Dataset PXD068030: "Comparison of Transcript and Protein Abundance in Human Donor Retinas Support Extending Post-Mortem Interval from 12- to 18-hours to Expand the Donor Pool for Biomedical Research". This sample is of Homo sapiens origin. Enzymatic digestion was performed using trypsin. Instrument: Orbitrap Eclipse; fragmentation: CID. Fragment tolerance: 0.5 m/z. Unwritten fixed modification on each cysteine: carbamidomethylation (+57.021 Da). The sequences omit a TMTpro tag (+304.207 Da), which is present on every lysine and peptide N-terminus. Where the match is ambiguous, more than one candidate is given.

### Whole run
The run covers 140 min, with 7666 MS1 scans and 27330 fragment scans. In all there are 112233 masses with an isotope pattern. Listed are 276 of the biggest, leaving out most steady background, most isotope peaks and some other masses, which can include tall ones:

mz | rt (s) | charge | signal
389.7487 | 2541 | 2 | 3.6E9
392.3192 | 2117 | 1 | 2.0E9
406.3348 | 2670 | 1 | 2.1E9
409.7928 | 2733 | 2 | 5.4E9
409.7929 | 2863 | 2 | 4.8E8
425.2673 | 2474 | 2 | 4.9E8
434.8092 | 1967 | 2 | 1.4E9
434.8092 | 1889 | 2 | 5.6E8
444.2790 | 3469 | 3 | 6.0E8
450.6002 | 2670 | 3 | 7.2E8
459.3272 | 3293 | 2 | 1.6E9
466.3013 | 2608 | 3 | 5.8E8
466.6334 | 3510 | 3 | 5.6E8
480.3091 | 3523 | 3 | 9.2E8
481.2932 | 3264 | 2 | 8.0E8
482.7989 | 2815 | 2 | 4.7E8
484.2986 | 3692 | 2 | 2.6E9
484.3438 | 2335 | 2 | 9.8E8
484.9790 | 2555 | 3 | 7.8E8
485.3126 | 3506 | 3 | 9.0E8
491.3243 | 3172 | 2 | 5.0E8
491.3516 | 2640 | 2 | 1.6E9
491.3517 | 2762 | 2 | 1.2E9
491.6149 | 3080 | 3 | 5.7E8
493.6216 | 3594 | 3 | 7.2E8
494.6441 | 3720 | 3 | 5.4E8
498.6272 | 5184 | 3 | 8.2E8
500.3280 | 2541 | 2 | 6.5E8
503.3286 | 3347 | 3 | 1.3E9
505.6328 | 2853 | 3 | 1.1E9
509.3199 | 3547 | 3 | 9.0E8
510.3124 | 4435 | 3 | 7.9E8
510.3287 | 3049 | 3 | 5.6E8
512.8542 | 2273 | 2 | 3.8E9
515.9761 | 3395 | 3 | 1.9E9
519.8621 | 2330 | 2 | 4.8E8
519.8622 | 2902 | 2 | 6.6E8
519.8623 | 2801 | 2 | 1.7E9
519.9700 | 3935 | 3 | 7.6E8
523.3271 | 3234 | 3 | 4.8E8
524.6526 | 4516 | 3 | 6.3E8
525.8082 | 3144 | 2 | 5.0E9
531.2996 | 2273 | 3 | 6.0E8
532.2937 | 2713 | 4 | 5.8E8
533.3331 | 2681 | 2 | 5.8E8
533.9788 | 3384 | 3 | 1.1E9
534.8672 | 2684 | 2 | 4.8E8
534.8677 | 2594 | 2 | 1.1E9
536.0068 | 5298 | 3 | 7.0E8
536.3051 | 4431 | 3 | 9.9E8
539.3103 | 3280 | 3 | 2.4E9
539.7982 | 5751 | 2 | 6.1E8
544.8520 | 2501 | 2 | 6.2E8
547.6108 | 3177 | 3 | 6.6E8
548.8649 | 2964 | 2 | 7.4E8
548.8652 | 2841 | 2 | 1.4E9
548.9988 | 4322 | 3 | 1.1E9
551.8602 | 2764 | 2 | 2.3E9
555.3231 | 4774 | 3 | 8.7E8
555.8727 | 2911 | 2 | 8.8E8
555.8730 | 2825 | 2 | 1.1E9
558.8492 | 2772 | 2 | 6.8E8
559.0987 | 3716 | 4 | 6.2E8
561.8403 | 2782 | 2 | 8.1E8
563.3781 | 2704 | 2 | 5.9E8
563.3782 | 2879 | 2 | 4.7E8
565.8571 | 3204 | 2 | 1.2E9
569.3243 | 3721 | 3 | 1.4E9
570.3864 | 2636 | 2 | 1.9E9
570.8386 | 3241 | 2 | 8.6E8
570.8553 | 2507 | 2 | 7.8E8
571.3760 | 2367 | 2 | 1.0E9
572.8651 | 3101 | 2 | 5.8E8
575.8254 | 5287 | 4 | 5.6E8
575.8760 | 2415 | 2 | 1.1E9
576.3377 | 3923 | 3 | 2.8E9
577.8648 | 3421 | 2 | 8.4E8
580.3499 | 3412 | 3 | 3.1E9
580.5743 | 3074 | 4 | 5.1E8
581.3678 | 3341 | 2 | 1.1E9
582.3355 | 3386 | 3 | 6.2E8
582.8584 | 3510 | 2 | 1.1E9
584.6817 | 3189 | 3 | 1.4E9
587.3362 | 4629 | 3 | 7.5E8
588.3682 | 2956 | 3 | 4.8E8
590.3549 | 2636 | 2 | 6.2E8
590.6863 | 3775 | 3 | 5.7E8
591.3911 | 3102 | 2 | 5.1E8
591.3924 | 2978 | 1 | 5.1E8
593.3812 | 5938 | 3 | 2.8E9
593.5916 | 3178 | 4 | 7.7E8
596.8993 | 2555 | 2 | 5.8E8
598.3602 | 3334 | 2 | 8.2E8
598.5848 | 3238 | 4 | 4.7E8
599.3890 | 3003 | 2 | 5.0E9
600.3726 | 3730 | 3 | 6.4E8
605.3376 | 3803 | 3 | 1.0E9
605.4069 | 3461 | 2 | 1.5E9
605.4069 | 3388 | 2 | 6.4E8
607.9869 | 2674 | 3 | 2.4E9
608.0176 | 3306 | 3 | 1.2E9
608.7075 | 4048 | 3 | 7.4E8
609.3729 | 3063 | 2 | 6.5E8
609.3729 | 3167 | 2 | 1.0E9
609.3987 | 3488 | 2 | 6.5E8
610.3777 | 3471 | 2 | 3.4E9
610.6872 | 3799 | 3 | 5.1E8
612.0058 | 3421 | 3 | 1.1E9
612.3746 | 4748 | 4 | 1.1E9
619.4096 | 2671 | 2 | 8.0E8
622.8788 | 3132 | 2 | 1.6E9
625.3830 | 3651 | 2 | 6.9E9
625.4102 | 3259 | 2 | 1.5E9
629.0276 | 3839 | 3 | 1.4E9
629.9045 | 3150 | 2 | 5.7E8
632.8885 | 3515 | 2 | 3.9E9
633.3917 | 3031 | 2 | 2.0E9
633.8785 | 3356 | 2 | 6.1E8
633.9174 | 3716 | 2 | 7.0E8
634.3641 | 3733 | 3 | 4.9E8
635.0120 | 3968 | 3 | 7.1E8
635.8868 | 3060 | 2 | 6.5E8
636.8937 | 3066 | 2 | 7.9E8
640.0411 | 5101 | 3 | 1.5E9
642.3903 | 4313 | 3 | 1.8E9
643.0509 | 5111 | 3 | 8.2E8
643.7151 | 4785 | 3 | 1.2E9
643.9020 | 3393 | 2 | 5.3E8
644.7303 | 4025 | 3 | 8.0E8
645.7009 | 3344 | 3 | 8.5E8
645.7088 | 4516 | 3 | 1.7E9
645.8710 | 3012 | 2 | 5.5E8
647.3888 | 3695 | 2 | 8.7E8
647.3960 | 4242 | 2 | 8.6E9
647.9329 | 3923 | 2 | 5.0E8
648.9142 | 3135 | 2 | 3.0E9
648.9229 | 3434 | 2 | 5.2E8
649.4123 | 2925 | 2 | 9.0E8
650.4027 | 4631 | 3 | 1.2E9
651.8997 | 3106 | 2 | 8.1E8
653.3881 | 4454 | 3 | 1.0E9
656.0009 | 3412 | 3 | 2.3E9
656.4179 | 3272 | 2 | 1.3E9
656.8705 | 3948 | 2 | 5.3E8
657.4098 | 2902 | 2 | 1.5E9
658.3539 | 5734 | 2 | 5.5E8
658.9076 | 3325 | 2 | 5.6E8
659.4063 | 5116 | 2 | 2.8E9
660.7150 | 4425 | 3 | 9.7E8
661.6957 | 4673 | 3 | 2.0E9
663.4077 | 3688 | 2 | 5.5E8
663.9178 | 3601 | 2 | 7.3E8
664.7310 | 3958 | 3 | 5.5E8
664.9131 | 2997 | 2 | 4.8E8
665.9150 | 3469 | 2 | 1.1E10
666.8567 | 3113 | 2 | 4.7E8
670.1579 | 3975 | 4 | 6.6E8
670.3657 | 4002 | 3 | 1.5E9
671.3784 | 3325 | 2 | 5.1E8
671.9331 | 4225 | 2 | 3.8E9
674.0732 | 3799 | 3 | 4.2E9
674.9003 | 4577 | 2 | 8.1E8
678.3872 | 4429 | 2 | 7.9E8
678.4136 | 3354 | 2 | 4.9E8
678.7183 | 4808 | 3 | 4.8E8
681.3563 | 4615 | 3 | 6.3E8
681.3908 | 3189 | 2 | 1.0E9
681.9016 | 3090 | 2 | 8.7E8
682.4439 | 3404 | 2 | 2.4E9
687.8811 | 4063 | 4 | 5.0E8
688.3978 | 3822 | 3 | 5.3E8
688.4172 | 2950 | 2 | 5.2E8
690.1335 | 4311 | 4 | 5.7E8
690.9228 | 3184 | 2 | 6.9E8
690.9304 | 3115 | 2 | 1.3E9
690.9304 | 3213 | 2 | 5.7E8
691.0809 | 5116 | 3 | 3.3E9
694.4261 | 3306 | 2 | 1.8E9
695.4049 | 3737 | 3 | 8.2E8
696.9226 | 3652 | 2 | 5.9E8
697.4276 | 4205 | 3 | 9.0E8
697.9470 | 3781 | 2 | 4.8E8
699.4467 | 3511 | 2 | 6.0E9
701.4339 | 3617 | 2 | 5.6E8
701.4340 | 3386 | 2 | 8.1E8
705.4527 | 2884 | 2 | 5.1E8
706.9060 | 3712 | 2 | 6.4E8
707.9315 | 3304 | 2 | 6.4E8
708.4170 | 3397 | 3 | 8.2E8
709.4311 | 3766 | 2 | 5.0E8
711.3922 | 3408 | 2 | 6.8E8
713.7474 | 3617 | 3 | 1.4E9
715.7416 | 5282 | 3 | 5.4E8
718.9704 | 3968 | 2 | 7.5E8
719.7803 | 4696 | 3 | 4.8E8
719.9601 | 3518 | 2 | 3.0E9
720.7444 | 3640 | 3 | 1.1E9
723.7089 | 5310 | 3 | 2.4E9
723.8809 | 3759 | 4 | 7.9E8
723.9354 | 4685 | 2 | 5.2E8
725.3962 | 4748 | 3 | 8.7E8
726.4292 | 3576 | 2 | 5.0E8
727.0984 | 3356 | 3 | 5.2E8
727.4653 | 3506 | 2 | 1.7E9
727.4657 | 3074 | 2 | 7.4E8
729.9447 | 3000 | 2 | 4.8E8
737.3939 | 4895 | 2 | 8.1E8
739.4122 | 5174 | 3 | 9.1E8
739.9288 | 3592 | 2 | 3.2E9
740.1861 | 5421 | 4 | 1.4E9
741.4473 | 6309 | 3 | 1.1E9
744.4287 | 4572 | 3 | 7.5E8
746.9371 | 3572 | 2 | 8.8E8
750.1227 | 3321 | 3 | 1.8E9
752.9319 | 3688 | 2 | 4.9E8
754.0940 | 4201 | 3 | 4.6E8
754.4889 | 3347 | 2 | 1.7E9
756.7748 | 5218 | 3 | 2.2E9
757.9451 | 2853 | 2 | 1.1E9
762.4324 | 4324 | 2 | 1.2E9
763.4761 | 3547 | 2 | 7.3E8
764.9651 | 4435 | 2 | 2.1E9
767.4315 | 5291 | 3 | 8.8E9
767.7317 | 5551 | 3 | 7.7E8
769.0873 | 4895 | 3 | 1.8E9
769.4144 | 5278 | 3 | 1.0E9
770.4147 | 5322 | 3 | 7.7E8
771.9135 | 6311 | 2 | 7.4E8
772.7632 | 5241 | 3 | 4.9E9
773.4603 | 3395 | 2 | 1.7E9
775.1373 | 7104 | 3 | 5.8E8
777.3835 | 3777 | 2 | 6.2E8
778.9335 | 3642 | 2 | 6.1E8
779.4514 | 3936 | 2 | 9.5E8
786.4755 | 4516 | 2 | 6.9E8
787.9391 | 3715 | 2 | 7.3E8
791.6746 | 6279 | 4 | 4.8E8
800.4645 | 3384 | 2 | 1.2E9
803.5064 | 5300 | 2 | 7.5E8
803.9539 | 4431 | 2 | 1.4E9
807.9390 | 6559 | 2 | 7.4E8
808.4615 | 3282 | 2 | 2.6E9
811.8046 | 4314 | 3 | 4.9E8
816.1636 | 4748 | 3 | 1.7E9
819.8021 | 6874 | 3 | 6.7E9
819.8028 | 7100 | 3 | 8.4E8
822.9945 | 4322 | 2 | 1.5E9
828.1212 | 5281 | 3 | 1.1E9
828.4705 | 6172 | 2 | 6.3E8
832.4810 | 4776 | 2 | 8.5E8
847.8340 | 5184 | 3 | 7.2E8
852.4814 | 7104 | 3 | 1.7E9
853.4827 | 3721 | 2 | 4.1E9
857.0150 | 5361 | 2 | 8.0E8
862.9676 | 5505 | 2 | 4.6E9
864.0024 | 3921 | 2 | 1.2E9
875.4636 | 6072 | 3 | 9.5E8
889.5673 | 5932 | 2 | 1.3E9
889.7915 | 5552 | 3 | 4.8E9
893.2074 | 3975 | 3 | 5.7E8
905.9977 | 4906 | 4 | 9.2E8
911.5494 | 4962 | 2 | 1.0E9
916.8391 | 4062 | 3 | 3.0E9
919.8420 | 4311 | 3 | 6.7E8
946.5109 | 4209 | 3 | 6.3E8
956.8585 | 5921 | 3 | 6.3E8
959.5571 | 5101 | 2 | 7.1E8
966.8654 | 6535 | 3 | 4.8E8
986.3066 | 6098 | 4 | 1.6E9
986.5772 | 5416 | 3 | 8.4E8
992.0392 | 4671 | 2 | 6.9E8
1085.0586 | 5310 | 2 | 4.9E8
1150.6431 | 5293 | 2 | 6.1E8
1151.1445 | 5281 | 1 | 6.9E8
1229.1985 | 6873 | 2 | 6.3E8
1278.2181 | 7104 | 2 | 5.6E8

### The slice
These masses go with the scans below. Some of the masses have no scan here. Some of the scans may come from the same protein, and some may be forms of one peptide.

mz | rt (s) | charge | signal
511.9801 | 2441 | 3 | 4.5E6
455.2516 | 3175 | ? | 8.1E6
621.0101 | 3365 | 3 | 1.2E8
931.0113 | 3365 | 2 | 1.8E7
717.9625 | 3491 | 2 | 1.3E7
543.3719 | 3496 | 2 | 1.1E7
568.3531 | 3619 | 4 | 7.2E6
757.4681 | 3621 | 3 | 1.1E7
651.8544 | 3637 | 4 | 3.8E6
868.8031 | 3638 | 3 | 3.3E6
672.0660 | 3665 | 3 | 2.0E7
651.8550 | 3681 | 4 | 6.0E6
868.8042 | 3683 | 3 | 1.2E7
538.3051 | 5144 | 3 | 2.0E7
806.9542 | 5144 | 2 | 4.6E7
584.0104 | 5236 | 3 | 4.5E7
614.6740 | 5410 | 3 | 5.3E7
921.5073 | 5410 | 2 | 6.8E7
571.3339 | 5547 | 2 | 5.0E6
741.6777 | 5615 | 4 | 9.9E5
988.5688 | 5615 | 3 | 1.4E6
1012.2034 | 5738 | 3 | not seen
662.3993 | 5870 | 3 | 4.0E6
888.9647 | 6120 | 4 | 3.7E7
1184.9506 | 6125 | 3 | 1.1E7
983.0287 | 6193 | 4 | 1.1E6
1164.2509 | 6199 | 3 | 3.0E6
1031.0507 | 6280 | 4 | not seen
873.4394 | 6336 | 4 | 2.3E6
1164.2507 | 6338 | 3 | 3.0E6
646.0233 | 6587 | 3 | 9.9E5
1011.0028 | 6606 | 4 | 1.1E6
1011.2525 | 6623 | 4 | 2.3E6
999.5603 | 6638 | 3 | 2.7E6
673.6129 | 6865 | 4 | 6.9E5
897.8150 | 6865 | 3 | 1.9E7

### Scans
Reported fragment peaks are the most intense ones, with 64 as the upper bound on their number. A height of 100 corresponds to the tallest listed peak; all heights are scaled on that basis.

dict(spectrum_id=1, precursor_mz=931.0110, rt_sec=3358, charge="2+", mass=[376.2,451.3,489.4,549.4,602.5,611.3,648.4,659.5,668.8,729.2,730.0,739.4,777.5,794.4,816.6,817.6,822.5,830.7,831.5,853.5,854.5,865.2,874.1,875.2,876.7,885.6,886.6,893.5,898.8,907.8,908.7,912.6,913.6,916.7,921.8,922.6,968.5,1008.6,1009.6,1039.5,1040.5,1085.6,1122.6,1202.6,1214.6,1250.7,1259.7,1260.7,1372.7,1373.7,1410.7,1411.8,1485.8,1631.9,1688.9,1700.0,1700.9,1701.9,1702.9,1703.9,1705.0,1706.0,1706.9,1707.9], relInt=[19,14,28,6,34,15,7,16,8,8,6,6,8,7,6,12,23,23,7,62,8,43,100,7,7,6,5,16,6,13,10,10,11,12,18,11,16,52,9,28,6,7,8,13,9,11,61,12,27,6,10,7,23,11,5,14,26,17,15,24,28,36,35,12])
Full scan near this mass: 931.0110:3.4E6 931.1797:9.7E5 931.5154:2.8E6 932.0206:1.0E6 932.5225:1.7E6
Proposed sequence: ALLGYADNQCK - secure
Ion assignments:
b1: 376.2
y1: 451.3
b2: 489.4
b3: 602.5
y2: 611.3
b4: 659.5
y3: 739.4
b5: 822.5
y4: 853.5
y4 iso1: 854.5
b6: 893.5
y5: 968.5
b7: 1008.6
b7 iso1: 1009.6
y6: 1039.5
y6 iso1: 1040.5
b8: 1122.6
y7: 1202.6
b9: 1250.7
y8: 1259.7
y8 iso1: 1260.7
y9: 1372.7
y9 iso1: 1373.7
b10: 1410.7
b10 iso1: 1411.8
y10: 1485.8

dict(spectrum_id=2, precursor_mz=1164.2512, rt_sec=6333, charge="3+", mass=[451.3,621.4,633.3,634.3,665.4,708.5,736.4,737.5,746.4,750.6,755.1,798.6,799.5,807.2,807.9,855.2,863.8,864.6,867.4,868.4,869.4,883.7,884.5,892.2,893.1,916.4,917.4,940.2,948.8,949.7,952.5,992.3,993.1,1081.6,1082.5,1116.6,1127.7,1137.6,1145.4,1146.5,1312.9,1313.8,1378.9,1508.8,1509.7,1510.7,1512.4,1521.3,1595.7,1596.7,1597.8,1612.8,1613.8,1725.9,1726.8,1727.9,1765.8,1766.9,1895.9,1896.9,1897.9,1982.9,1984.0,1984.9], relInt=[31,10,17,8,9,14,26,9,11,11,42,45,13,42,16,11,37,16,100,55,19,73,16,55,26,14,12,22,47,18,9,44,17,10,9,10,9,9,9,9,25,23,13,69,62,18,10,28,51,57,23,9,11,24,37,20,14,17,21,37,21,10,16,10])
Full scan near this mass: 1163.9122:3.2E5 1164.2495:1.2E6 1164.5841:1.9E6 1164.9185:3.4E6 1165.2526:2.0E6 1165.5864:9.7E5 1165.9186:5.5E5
Proposed sequence: M(ox)NVAMPSWFDIIGLSPDSQEDESGIK - probable
Ion assignments:
y1: 451.3
y3: 621.4
b3: 665.4
y4: 708.5
b4: 736.4
b4 iso1: 737.5
b10(2+): 750.6
y11(2+): 755.1
y12(2+): 798.6
y13(2+): 855.2
b5: 867.4
b5 iso1: 868.4
y14(2+): 883.7
b13(2+): 892.2
y15(2+): 940.2
b14(2+): 948.8
y6: 952.5
b15(2+): 992.3
y7: 1081.6
y7 iso1: 1082.5
y18(2+): 1127.7
y21(2+): 1312.9
y11: 1508.8
y11 iso1: 1509.7
y12: 1595.7
y12 iso1: 1596.7
b11: 1612.8
b12: 1725.9
y14: 1765.8
y14 iso1: 1766.9
b14: 1895.9
b15: 1982.9

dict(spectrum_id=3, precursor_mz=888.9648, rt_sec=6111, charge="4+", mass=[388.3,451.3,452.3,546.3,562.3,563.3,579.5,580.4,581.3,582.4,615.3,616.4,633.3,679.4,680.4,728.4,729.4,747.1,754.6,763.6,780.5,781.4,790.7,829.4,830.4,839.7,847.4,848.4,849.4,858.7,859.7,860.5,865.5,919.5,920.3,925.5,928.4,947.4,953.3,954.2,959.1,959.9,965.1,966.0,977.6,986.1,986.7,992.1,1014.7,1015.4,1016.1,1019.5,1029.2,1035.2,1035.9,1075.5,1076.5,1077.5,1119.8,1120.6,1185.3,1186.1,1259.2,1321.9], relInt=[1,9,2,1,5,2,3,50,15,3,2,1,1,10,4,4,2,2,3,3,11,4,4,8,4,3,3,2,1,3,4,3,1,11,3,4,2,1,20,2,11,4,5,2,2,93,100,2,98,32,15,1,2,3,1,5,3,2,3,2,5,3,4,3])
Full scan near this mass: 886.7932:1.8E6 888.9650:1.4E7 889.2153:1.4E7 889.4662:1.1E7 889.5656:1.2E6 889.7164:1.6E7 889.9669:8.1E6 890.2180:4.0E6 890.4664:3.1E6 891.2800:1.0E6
Proposed sequence: DISILQCHGDCDPLVPLMFGSLTVEK - probable
Ion assignments:
y1: 451.3
y1 iso1: 452.3
y2-H2O: 562.3
y2-H2O iso1: 563.3
y2: 580.4
y2 iso1: 581.3
y3: 679.4
y3 iso1: 680.4
y4: 780.5
y4 iso1: 781.4
b14(2+): 965.1
b15(2+): 1014.7
b17(2+): 1119.8
b18(2+): 1185.3

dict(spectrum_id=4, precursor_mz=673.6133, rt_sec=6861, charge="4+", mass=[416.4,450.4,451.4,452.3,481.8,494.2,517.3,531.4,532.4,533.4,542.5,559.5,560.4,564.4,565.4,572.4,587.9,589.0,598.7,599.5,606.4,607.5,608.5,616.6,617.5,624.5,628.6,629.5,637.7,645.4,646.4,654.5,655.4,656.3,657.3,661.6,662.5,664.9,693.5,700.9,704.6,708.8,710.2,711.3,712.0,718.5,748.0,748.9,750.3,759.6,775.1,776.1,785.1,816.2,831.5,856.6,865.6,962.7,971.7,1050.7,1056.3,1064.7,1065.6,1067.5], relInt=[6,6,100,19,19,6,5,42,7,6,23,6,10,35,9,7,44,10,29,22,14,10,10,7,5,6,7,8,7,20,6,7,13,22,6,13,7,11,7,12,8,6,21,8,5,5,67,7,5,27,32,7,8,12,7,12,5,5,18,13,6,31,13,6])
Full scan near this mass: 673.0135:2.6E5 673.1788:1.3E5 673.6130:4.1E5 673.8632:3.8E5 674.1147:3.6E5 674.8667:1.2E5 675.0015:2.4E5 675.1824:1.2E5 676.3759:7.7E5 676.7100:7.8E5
Proposed sequence: ATEPQMVLFNLYDDWLK - secure
Ion assignments:
y1: 451.4
y1 iso1: 452.3
b7(2+): 531.4
y2: 564.4
y2 iso1: 565.4
b8(2+): 587.9
b3: 606.4
b9(2+): 661.6
b10(2+): 718.5
y9(2+): 759.6
b11(2+): 775.1
y10(2+): 816.2
b5: 831.5
b12(2+) or y11-H2O(2+): 856.6
b14(2+): 971.7
b15(2+): 1064.7

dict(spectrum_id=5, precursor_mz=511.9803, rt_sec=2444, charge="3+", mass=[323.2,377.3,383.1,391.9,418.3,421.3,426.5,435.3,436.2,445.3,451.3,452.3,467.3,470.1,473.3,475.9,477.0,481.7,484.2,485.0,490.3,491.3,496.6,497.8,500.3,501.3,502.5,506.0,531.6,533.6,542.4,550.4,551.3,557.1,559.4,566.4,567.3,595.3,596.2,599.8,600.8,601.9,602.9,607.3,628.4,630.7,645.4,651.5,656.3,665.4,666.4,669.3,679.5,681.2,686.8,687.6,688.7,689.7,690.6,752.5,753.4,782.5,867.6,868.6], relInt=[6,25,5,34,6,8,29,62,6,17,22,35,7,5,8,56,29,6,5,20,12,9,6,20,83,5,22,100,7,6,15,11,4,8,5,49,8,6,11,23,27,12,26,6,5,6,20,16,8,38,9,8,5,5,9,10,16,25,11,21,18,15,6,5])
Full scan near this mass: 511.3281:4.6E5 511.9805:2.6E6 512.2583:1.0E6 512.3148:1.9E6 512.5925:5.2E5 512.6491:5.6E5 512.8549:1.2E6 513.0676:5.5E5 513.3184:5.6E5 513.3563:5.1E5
Proposed sequence: ILNHSVDK - probable
Ion assignments:
b4(2+): 391.9
b1: 418.3
b5-H2O(2+): 426.5
b5(2+): 435.3
y5(2+): 445.3
y1: 451.3
b6-H2O(2+): 475.9
b6(2+): 485.0
y6(2+): 502.5
prec-H2O(3+): 506.0
b7(2+): 542.4
y2: 566.4
y2 iso1: 567.3
b3-NH3: 628.4
b3: 645.4
y3: 665.4
y3 iso1: 666.4
y4: 752.5
b4: 782.5

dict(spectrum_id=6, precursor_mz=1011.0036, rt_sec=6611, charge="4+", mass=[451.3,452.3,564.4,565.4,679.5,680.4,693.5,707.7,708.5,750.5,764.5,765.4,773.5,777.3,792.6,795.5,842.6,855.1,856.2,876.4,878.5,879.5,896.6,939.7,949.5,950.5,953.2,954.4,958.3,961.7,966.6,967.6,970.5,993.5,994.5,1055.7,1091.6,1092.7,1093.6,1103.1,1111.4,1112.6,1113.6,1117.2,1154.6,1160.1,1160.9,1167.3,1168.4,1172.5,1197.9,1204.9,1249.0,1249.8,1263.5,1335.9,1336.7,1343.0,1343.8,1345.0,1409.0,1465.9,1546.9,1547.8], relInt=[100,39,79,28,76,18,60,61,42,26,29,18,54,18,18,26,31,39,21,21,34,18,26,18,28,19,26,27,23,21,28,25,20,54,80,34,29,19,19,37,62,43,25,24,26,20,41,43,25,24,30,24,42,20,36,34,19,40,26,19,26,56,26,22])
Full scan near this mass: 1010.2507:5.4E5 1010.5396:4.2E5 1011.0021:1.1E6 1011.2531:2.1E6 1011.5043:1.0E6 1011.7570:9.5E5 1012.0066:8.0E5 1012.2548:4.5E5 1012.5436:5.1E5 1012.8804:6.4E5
Proposed sequence: LYDVTFENAGMYQCIAENTYGAIYANAELK - secure
Ion assignments:
y1: 451.3
y1 iso1: 452.3
y2: 564.4
y2 iso1: 565.4
y3: 693.5
y4: 764.5
y4 iso1: 765.4
b4: 795.5
y5: 878.5
y5 iso1: 879.5
b5: 896.6
y6: 949.5
y6 iso1: 950.5
y15(2+): 966.6
b15(2+): 1055.7
y17(2+): 1103.1
y7: 1112.6
y7 iso1: 1113.6
b7-H2O: 1154.6
y18(2+): 1167.3
b7: 1172.5
y19(2+): 1249.0
b19(2+): 1263.5
y10-NH3: 1336.7
y21(2+): 1343.0
b22(2+): 1409.0
b24(2+): 1546.9

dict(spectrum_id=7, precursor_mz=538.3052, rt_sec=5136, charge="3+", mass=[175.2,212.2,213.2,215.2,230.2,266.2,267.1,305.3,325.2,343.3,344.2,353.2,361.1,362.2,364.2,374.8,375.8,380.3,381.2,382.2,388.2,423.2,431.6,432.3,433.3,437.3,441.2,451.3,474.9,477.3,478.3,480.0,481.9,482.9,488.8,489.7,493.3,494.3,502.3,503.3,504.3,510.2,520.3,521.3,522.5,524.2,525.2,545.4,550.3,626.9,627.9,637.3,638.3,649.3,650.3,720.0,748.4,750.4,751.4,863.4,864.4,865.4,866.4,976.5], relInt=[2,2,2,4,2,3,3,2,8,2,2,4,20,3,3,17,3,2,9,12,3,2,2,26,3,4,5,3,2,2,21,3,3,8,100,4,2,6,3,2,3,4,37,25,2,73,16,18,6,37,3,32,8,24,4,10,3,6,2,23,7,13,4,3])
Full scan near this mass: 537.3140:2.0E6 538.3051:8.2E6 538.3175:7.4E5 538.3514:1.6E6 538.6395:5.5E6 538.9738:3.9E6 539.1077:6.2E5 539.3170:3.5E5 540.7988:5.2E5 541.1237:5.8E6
Proposed sequence: SSAVVDLLYWR - secure
Ion assignments:
y1: 175.2
y2: 361.1
y2 iso1: 362.2
a1: 364.2
b5(2+): 374.8
b6-H2O(2+): 423.2
b6(2+): 432.3
a2: 451.3
y7(2+): 482.9
b7(2+): 488.8
y3: 524.2
y3 iso1: 525.2
b8(2+): 545.4
b3: 550.3
b9(2+): 626.9
y4: 637.3
y4 iso1: 638.3
b4: 649.3
b4 iso1: 650.3
b10(2+): 720.0
b5: 748.4
y5: 750.4
y5 iso1: 751.4
b6: 863.4
b6 iso1: 864.4
y6: 865.4
y6 iso1: 866.4
b7: 976.5

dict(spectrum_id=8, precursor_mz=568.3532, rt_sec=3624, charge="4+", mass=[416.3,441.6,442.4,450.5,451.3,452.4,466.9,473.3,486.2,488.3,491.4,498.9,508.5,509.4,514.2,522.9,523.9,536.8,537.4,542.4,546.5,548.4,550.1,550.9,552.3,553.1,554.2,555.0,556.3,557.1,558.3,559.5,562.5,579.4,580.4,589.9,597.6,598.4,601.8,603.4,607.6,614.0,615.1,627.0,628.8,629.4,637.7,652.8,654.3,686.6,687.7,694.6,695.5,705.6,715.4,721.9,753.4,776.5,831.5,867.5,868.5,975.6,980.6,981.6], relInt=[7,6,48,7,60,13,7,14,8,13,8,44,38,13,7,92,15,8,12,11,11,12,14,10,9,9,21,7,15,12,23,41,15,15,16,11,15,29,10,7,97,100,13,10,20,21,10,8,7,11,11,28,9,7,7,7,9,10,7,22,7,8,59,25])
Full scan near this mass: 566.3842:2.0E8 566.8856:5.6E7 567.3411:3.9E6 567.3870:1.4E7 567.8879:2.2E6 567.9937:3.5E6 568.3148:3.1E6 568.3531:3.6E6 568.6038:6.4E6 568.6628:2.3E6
Proposed sequence: GLAGVENVTELKK - secure
Ion assignments:
b6(2+): 416.3
y2(2+): 442.4
y1: 451.3
y1 iso1: 452.4
b7(2+): 473.3
y3(2+): 498.9
b8(2+): 522.9
b3: 546.5
b4: 603.4
y5(2+): 614.0
b11(2+): 694.6
b6: 831.5

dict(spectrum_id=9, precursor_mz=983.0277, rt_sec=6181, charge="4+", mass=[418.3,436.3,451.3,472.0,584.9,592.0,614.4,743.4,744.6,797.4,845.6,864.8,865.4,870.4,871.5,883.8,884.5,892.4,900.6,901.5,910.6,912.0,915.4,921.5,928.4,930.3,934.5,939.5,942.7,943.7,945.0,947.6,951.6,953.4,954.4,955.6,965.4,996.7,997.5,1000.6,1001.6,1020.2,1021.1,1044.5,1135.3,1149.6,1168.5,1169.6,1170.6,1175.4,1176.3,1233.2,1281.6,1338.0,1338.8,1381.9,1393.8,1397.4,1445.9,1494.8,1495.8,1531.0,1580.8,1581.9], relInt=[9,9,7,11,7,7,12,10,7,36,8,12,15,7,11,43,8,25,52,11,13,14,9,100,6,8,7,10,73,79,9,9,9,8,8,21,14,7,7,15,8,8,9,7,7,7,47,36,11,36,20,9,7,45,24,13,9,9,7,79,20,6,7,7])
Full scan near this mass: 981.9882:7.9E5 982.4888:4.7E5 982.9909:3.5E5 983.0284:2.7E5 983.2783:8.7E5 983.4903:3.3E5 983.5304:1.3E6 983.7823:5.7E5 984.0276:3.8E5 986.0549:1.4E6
Proposed sequence: LPVEQAPSEPLDPGGHLHLLQDLPAPGFLFYTR - probable
Ion assignments:
b1: 418.3
b5(2+): 436.3
b6(2+): 472.0
y10(2+): 584.9
b3: 614.4
b4: 743.4
b5: 871.5
b22(3+): 883.8
y24(3+): 892.4
b23(3+): 921.5
b6: 942.7
y16(2+): 945.0
b16(2+): 965.4
y27(3+): 996.7
y8: 1000.6
y8 iso1: 1001.6
y28(3+): 1020.2
y10: 1168.5
y10 iso1: 1169.6
y21(2+): 1175.4
y11: 1281.6
y24(2+): 1338.0
y26(2+): 1445.9
b12: 1580.8
b12 iso1: 1581.9

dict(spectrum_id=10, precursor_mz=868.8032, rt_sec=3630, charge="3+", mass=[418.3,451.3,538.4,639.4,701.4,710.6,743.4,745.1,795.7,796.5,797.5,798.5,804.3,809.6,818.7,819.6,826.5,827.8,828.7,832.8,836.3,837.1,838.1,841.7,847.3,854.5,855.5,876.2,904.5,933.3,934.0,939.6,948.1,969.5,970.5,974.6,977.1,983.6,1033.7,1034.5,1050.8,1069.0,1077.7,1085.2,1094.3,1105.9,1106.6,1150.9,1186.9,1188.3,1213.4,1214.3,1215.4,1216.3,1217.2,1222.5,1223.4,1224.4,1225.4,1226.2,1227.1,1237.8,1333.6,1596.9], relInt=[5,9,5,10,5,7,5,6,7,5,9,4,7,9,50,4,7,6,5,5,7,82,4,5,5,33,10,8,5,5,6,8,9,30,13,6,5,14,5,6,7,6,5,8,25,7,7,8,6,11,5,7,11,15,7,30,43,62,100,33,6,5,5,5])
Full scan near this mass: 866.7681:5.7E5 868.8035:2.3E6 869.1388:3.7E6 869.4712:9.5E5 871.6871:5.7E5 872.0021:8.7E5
Proposed sequence: ISFSDDFSKN(deam)GSATSK - probable
Ion assignments:
b1: 418.3
y1: 451.3
y2: 538.4
y3: 639.4
y8(2+): 701.4
y4: 710.6
y9(2+): 745.1
y5: 797.5
y5 iso1: 798.5
b9-H2O(2+) or y10-H2O(2+): 809.6
y10(2+) or b9(2+): 818.7
a5: 826.5
y6 or b5: 854.5
b11(2+): 904.5
b12(2+): 948.1
y7 or b6: 969.5
b13-H2O(2+): 974.6
y13(2+): 977.1
b13(2+): 983.6
y14(2+): 1050.8
b15(2+): 1077.7
y15(2+): 1094.3

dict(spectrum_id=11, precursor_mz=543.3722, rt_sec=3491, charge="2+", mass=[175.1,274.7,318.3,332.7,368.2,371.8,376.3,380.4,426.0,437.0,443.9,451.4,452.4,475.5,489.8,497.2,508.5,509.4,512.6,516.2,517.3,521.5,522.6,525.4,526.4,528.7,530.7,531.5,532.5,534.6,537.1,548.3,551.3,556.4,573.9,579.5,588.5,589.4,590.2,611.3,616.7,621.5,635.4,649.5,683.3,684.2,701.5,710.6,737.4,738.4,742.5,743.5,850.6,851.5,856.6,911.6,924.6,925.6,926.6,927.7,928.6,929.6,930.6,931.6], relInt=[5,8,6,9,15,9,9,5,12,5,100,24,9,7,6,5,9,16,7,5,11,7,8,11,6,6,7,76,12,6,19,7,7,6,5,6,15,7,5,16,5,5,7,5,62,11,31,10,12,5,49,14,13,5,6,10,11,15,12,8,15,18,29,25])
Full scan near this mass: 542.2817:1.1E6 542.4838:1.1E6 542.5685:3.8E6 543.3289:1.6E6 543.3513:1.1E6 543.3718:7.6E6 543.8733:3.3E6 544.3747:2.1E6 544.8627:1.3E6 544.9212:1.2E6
Proposed sequence: AVLIPIR - probable
Ion assignments:
y1: 175.1
y3-NH3: 368.2
b1: 376.3
b2: 475.5
b3: 588.5
b3 iso1: 589.4
y5: 611.3
b4: 701.5
y6: 710.6
b6: 911.6

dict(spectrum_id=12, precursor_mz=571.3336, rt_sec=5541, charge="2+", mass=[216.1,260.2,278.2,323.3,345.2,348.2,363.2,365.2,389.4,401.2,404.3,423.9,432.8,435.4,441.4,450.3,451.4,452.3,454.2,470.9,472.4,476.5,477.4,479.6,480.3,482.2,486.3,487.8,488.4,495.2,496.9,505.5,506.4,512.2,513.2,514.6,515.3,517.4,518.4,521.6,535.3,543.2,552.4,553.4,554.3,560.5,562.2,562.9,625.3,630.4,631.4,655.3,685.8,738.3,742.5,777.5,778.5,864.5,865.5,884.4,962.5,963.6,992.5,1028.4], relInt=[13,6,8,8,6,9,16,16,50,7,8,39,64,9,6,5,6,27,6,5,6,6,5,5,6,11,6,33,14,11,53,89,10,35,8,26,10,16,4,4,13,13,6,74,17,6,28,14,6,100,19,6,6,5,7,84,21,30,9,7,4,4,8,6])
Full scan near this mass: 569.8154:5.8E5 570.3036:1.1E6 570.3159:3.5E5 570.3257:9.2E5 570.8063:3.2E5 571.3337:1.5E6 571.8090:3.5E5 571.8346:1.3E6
Proposed sequence: VLIFSQM - probable; or VLLFSQM - outside chance
These differ only by I and L, which have the same mass.
Ion assignments, assuming the first:
y2-H2O: 260.2
y2: 278.2
y3-NH3: 348.2
y3: 365.2
b1: 404.3
y4-NH3: 495.2
y4: 512.2
y4 iso1: 513.2
b2: 517.4
b2 iso1: 518.4
prec-H2O(2+): 562.2
y5: 625.3
b3: 630.4
b3 iso1: 631.4
y6: 738.3
b4: 777.5
b4 iso1: 778.5
b5: 864.5
b5 iso1: 865.5
b6: 992.5

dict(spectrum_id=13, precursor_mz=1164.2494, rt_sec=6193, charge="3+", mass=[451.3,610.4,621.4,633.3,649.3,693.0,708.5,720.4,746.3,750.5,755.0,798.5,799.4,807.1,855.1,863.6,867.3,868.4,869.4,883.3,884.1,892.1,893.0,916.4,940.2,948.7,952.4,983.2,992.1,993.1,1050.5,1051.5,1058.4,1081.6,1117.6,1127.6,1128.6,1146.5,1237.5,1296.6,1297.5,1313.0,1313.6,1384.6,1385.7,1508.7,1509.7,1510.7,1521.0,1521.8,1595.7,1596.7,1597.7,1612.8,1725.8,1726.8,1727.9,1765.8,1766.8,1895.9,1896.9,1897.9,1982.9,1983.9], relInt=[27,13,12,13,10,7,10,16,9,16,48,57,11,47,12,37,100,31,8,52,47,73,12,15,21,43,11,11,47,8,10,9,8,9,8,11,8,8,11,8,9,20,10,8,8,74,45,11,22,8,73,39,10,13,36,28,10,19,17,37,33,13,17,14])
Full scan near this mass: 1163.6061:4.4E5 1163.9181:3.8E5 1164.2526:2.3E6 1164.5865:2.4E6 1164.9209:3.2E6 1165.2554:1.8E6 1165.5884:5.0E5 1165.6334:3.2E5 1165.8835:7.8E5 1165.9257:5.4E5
Same precursor as scan 2, but 2 min earlier. A modification may sit on another residue here, which would move the fragments between the two sites. Recurring here: that scan's y12, y12(2+), y13(2+), y14, y14(2+), y15(2+), y18(2+) and y21(2+).
Proposed sequence: MNVAM(ox)PSWFDIIGLSPDSQEDESGIK - probable; or M(ox)NVAMPSWFDIIGLSPDSQEDESGIK - outside chance
These differ only in where the modification sits.
Ion assignments, assuming the first:
y1: 451.3
y3: 621.4
b3: 649.3
b9(2+): 693.0
y4: 708.5
b4: 720.4
b10(2+): 750.5
y11(2+): 755.0
y12(2+): 798.5
b11(2+): 807.1
y13(2+): 855.1
b12(2+): 863.6
b5: 867.3
b5 iso1: 868.4
y14(2+): 883.3
b13(2+): 892.1
y15(2+): 940.2
b14(2+): 948.7
y6: 952.4
b15-H2O(2+): 983.2
b15(2+): 992.1
y7: 1081.6
y18(2+): 1127.6
b8: 1237.5
y9: 1296.6
y21(2+): 1313.0
b9: 1384.6
y11: 1508.7
y11 iso1: 1509.7
b25(2+): 1521.0
y12: 1595.7
y12 iso1: 1596.7
b11: 1612.8
b12: 1725.8
b12 iso1: 1726.8
y14: 1765.8
y14 iso1: 1766.8
b14: 1895.9
b14 iso1: 1896.9
b15: 1982.9
b15 iso1: 1983.9

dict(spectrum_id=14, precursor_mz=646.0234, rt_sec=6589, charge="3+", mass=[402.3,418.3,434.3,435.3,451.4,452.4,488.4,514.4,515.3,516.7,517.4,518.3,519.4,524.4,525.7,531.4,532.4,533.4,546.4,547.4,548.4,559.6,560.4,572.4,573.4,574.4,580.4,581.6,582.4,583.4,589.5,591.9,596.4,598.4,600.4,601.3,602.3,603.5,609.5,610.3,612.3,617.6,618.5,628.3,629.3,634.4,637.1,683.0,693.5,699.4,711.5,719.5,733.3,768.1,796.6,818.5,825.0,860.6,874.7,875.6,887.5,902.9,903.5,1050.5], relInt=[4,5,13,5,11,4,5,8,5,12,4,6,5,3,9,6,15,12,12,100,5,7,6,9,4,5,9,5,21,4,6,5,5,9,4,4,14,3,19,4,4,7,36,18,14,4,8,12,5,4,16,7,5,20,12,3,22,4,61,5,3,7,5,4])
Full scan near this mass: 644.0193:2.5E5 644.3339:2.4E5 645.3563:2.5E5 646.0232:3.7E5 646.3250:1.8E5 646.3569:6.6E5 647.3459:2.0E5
Proposed sequence: LEPGSVCAVFGLGGVGL - secure
Ion assignments:
y5: 402.3
b1: 418.3
b2: 547.4
b2 iso1: 548.4
y7: 572.4
y7 iso1: 573.4
b9(2+): 609.5
b10(2+): 683.0
b11(2+): 711.5
y8: 719.5
b12(2+): 768.1
b13(2+): 796.6
y9: 818.5
b14(2+): 825.0
b15(2+): 874.7
b6: 887.5

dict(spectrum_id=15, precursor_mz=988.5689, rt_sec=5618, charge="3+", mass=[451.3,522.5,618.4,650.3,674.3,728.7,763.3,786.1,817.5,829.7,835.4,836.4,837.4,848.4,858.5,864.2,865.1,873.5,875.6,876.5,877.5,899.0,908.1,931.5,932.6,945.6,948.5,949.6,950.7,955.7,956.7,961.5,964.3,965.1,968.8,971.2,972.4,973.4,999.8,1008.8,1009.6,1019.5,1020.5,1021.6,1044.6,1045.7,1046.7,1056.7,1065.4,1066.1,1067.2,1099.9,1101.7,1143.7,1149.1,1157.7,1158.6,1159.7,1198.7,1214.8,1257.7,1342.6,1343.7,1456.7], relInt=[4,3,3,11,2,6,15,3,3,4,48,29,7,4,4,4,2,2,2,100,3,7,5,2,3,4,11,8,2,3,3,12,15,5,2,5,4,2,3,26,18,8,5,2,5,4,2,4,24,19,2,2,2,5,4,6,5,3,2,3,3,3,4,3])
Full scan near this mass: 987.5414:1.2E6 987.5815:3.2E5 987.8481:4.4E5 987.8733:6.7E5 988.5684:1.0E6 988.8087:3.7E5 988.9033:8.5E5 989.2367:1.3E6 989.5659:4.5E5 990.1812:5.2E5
Proposed sequence: TVLGQQILGQLDSSSLALPSEAK - secure
Ion assignments:
y1: 451.3
b3: 618.4
b12(2+): 786.1
y5: 835.4
y5 iso1: 836.4
y14(2+): 875.6
y6: 948.5
y6 iso1: 949.6
b16-H2O(2+): 964.3
b17(2+): 1008.8
y7: 1019.5
y7 iso1: 1020.5
b7: 1044.6
b18(2+): 1065.4
b8: 1157.7
b9: 1214.8

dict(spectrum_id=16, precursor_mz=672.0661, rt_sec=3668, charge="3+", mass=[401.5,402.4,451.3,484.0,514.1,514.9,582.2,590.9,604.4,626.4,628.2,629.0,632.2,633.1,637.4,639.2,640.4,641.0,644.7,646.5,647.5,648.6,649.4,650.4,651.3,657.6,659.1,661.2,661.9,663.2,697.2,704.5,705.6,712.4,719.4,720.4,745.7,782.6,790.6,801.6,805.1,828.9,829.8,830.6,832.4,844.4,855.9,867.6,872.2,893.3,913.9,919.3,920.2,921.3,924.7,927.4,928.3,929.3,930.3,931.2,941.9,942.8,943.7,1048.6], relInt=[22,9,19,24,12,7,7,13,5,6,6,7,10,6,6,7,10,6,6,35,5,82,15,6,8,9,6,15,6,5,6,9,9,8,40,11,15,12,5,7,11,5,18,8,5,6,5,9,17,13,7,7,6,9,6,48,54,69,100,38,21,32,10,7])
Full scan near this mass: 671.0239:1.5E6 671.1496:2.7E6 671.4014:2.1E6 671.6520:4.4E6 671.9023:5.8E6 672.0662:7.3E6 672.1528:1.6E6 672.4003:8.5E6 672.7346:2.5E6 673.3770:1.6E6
Proposed sequence: TVVDLSEVYKPR - secure
Ion assignments:
b6-H2O(2+): 451.3
y5(2+): 484.0
b3: 604.4
y8(2+): 648.6
y3: 704.5
b4: 719.4
b4 iso1: 720.4
y11(2+): 805.1
b5: 832.4
y4: 867.6
b10(2+): 872.2
b7: 1048.6

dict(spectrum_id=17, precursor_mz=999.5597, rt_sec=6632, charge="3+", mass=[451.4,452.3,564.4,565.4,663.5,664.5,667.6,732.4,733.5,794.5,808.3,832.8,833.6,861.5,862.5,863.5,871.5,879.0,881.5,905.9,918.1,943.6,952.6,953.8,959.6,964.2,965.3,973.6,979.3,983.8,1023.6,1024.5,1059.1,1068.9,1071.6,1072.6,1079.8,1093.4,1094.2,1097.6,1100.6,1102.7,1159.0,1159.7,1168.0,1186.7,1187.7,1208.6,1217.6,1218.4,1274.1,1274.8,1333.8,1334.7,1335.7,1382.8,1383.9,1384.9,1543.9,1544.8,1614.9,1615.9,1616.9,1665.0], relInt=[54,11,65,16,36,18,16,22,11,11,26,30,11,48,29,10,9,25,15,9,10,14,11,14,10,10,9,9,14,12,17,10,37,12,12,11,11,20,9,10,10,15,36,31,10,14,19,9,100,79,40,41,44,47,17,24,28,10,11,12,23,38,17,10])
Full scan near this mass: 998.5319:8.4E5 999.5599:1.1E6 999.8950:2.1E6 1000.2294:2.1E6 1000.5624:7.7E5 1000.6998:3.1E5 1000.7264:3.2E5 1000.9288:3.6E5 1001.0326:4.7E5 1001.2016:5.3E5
Proposed sequence: ADAAVEPIDFPIAPVYAASMVLK - secure
Ion assignments:
y1: 451.4
y1 iso1: 452.3
y2: 564.4
y2 iso1: 565.4
y3: 663.5
y3 iso1: 664.5
b5: 732.4
b5 iso1: 733.5
y4: 794.5
y13(2+): 832.8
b6: 861.5
b6 iso1: 862.5
y5: 881.5
y14(2+) or b15(2+): 905.9
y6: 952.6
y7: 1023.6
y7 iso1: 1024.5
y17(2+): 1068.9
b8: 1071.6
b20-H2O(2+): 1159.0
y8 or b9: 1186.7
b21(2+): 1217.6
b22(2+): 1274.1
b10: 1333.8
y10: 1382.8
b12: 1543.9
b12 iso1: 1544.8
b13: 1614.9

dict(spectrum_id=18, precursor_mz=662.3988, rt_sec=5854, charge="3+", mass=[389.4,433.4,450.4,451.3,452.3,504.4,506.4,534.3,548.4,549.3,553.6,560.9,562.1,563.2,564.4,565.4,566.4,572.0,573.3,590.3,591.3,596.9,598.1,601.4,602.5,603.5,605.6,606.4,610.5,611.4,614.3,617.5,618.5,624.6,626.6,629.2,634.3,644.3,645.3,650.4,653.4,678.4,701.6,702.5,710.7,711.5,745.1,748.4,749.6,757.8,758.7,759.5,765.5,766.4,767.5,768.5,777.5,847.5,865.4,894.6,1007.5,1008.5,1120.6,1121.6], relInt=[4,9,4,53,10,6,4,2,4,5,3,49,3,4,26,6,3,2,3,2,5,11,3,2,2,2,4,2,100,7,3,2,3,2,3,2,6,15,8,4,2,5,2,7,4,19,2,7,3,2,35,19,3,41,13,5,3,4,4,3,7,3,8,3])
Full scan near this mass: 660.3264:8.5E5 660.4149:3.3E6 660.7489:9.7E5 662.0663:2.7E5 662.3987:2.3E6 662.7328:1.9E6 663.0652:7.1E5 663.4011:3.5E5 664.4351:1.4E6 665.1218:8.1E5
Proposed sequence: LFLVDDLVDSLK - secure
Ion assignments:
y5(2+) or y1-H2O: 433.4
y1: 451.3
y1 iso1: 452.3
b7(2+): 560.9
y2: 564.4
b8(2+): 610.5
y3-NH3: 634.3
b3: 678.4
b10(2+): 711.5
y4-H2O: 748.4
b11-H2O(2+): 758.7
b4-H2O: 759.5
y4: 766.4
y4 iso1: 767.5
b4: 777.5
y5-H2O: 847.5
y5: 865.4
b6: 1007.5
b6 iso1: 1008.5
b7: 1120.6
b7 iso1: 1121.6

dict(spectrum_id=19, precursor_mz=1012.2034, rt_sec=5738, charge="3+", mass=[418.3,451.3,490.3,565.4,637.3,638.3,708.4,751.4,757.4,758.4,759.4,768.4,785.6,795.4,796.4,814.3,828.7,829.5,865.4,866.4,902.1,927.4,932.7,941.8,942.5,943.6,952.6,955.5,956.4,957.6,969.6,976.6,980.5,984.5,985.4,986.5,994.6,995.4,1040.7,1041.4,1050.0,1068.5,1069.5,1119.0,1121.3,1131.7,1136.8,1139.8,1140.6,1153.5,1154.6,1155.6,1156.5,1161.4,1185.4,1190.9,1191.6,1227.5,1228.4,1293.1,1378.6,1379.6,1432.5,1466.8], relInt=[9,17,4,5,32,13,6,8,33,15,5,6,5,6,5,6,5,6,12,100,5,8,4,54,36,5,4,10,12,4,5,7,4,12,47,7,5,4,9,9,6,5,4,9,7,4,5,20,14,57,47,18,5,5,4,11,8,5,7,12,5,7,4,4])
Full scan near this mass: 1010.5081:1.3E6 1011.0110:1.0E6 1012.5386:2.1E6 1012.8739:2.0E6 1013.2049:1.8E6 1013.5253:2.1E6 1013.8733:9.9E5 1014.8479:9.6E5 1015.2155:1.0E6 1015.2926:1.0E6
Proposed sequence: NAPGIPDALPQSPFDAALCSAWK - secure
Ion assignments:
y1: 451.3
b2: 490.3
y2: 637.3
y2 iso1: 638.3
y3: 708.4
b5: 757.4
b5 iso1: 758.4
y11(2+): 785.6
y4: 795.4
y14(2+): 941.8
b7-NH3: 952.6
y5: 955.5
b7: 969.6
b17(2+): 984.5
b18(2+) or b8: 1040.7
y6: 1068.5
y6 iso1: 1069.5
y18(2+): 1139.8
b9: 1153.5
b9 iso1: 1154.6
b21-H2O(2+): 1190.9
b22(2+): 1293.1
b11: 1378.6

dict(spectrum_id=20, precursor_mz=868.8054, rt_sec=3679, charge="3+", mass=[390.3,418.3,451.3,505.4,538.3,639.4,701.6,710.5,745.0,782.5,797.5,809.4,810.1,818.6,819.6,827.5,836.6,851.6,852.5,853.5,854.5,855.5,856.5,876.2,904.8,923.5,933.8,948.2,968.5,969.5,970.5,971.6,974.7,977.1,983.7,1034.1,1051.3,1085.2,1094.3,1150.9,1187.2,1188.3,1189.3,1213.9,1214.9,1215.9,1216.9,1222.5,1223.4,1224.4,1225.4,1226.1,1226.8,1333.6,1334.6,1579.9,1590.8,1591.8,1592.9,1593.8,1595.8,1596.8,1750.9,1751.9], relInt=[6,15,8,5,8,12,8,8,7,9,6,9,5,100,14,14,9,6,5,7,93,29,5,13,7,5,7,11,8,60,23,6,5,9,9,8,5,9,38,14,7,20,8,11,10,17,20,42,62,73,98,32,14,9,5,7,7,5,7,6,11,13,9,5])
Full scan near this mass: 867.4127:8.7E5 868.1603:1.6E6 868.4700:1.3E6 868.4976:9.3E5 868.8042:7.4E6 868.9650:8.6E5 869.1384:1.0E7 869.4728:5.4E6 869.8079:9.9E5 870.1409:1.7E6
The same precursor as scan 10. Recurring here: scan 10's y2, y3, y4, y5, y8(2+), y9(2+), y13(2+) and y15(2+).
Proposed sequence: ISFSDDFSKN(deam)GSATSK - probable
Ion assignments:
a1: 390.3
b1: 418.3
y1: 451.3
b2: 505.4
y2: 538.3
y3: 639.4
y8(2+): 701.6
y4: 710.5
y9(2+): 745.0
y5: 797.5
b9-H2O(2+) or y10-H2O(2+): 809.4
y10(2+) or b9(2+): 818.6
y6 or b5: 854.5
y11(2+) or b10(2+): 876.2
b11(2+): 904.8
y12(2+): 933.8
b12(2+): 948.2
y7 or b6: 969.5
b13-H2O(2+): 974.7
y13(2+): 977.1
b13(2+): 983.7
b14(2+): 1034.1
y15-H2O(2+): 1085.2
y15(2+): 1094.3
b10 or y11: 1750.9

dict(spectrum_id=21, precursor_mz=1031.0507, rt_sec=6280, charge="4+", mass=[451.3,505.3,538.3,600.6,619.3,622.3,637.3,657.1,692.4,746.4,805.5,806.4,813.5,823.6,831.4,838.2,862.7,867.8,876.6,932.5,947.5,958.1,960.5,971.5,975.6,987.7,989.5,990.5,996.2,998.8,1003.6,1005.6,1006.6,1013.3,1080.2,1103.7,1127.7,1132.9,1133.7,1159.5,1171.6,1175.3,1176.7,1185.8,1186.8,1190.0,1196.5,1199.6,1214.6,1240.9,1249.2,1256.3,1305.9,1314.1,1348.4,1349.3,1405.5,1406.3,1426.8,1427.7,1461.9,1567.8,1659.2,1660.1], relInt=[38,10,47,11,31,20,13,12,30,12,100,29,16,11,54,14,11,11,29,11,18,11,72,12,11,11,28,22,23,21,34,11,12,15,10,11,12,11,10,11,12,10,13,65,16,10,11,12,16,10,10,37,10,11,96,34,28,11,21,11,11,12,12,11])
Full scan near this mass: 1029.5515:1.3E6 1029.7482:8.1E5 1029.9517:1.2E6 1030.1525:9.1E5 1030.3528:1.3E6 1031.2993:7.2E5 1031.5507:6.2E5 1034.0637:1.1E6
Proposed sequence: SSAAALPSPILNPDIPYNQLFINNEWQDAVSK - probable
Ion assignments:
y1: 451.3
y2: 538.3
y3: 637.3
b5: 692.4
b6: 805.5
y5: 823.6
b8-H2O: 971.5
b8: 989.5
b8 iso1: 990.5
b17(2+): 1006.6
b19(2+): 1127.7
b20-H2O(2+): 1175.3
y17-H2O(2+): 1176.7
y17(2+): 1185.8
b10: 1199.6
b22(2+): 1314.1
y20(2+): 1348.4
y21(2+): 1405.5
b12: 1426.8
b12 iso1: 1427.7
y22(2+): 1461.9
y26(2+): 1659.2

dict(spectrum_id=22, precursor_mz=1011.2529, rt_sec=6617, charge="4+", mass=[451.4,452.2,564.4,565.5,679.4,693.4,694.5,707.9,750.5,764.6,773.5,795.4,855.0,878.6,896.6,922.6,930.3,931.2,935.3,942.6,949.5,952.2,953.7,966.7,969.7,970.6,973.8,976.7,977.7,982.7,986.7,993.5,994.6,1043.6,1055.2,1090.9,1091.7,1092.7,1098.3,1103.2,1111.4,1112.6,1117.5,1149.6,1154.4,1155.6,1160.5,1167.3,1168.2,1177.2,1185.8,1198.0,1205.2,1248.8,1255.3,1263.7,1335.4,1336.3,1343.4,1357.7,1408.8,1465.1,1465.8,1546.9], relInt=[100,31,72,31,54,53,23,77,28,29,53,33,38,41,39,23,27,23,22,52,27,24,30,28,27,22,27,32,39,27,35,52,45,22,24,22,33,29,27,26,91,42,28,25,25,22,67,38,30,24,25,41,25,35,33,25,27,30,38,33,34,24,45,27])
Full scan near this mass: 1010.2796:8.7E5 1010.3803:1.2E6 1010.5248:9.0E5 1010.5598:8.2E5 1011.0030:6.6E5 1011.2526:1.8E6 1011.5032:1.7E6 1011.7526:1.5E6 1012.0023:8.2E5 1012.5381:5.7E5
Proposed sequence: LYDVTFENAGMYQCIAENTYGAIYANAELK as its M+1 isotope - probable
Ion assignments:
y1: 451.4
y1 iso1: 452.2
y2: 564.4
y2 iso1: 565.5
y3: 693.4
y3 iso1: 694.5
y4: 764.6
b4: 795.4
y5: 878.6
b5: 896.6
y6: 949.5
y15(2+): 966.7
b6: 1043.6
b16(2+): 1090.9
y17(2+): 1103.2
y7: 1112.6
y18(2+): 1167.3
y19(2+): 1248.8
b9: 1357.7
b22(2+): 1408.8
b23(2+): 1465.1
b24(2+): 1546.9

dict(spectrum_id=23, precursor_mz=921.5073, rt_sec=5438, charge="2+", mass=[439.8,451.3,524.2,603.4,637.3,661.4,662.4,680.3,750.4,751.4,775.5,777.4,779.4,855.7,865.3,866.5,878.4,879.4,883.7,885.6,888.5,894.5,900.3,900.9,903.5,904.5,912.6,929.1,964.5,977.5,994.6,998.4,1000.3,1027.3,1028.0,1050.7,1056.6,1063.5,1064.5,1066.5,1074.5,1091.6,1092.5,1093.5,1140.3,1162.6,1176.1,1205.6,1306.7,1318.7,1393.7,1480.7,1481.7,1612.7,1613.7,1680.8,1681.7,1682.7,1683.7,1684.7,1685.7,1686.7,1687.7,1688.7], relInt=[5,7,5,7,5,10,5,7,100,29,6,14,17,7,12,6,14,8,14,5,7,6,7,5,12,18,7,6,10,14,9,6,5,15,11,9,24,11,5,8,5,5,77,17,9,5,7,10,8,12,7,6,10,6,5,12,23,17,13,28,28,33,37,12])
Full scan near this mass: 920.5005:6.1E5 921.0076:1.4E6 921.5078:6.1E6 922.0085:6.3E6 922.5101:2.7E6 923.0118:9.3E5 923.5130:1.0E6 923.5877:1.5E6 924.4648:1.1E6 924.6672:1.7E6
Proposed sequence: GSSGSVVVDLLYWR - secure
Ion assignments:
y3: 524.2
y4: 637.3
b5: 680.3
y5: 750.4
y5 iso1: 751.4
b6: 779.4
y6: 865.3
y6 iso1: 866.5
b7: 878.4
b7 iso1: 879.4
prec-H2O(2+): 912.6
y7: 964.5
b8: 977.5
y8: 1063.5
b9-H2O: 1074.5
b9: 1092.5
b9 iso1: 1093.5
y9: 1162.6
b10: 1205.6
y11: 1306.7
b11: 1318.7
y12: 1393.7
y13: 1480.7
b12: 1481.7

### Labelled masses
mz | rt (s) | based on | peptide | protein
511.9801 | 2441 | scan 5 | ILNHSVDK | CHD4 (or a close relative)
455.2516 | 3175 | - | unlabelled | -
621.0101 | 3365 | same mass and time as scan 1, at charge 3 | ALLGYADNQCK | GLOD4
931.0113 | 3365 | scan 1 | ALLGYADNQCK | GLOD4
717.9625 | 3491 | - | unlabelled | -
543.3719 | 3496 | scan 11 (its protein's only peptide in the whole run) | AVLIPIR | FAM98C (rests on one peptide)
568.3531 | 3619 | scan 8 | GLAGVENVTELKK | PYGM
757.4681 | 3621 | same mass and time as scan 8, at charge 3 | GLAGVENVTELKK | PYGM
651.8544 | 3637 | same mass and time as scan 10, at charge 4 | ISFSDDFSKN(deam)GSATSK | RTN4
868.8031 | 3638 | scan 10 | ISFSDDFSKN(deam)GSATSK | RTN4
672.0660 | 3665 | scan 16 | TVVDLSEVYKPR | CCDC93
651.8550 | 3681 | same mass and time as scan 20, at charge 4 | ISFSDDFSKN(deam)GSATSK | RTN4
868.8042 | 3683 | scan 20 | ISFSDDFSKN(deam)GSATSK | RTN4
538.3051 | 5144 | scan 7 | SSAVVDLLYWR | a variant or close relative of RTN4
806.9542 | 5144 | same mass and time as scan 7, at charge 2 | SSAVVDLLYWR | a variant or close relative of RTN4
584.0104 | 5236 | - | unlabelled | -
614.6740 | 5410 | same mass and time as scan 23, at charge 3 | GSSGSVVVDLLYWR | a variant or close relative of RTN4
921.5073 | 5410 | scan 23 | GSSGSVVVDLLYWR | a variant or close relative of RTN4
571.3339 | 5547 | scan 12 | VLIFSQM | CHD4 (or a close relative)
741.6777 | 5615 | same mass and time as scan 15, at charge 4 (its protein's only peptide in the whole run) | TVLGQQILGQLDSSSLALPSEAK | PKP2 (rests on one peptide)
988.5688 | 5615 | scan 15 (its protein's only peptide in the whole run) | TVLGQQILGQLDSSSLALPSEAK | PKP2 (rests on one peptide)
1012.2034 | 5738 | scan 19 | NAPGIPDALPQSPFDAALCSAWK | GDPGP1
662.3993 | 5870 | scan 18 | LFLVDDLVDSLK | RTN4
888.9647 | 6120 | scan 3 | DISILQCHGDCDPLVPLMFGSLTVEK | LYPLA1
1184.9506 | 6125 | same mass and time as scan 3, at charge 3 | DISILQCHGDCDPLVPLMFGSLTVEK | LYPLA1
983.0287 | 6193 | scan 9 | LPVEQAPSEPLDPGGHLHLLQDLPAPGFLFYTR | GDPGP1
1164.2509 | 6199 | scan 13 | MNVAM(ox)PSWFDIIGLSPDSQEDESGIK (site uncertain) | LYPLA1
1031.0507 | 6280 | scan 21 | SSAAALPSPILNPDIPYNQLFINNEWQDAVSK | ALDH1B1
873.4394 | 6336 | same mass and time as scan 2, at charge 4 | M(ox)NVAMPSWFDIIGLSPDSQEDESGIK | LYPLA1
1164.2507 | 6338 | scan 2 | M(ox)NVAMPSWFDIIGLSPDSQEDESGIK | LYPLA1
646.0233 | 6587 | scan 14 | LEPGSVCAVFGLGGVGL | ADH5
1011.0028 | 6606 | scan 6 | LYDVTFENAGMYQCIAENTYGAIYANAELK | CNTN1
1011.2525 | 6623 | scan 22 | LYDVTFENAGMYQCIAENTYGAIYANAELK as its M+1 isotope | CNTN1
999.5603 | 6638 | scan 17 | ADAAVEPIDFPIAPVYAASMVLK | ACAT1
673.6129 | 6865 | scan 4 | ATEPQMVLFNLYDDWLK | PRPF8
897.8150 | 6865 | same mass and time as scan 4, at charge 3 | ATEPQMVLFNLYDDWLK | PRPF8

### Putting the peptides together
- Scans 2, 3 and 13: 2 peptides of Acyl-protein thioesterase 1 (LYPLA1, O75608). These scans cover residues 65-90 and 163-188 of its 230 residues.
- Scans 5 and 12: 2 peptides of Chromodomain-helicase-DNA-binding protein 4 (CHD4, Q14839). These scans cover residues 627-634 and 1069-1075 of its 1912 residues. Each could also come from a close relative.
- Scans 7, 10, 18, 20 and 23: 4 peptides of Reticulon-4 (RTN4, Q9NQC3) or of its close relatives.
- Scans 9 and 19: 2 peptides of GDP-D-glucose phosphorylase 1 (GDPGP1, Q6ZNW5). These scans cover residues 46-68 and 228-260 of its 385 residues.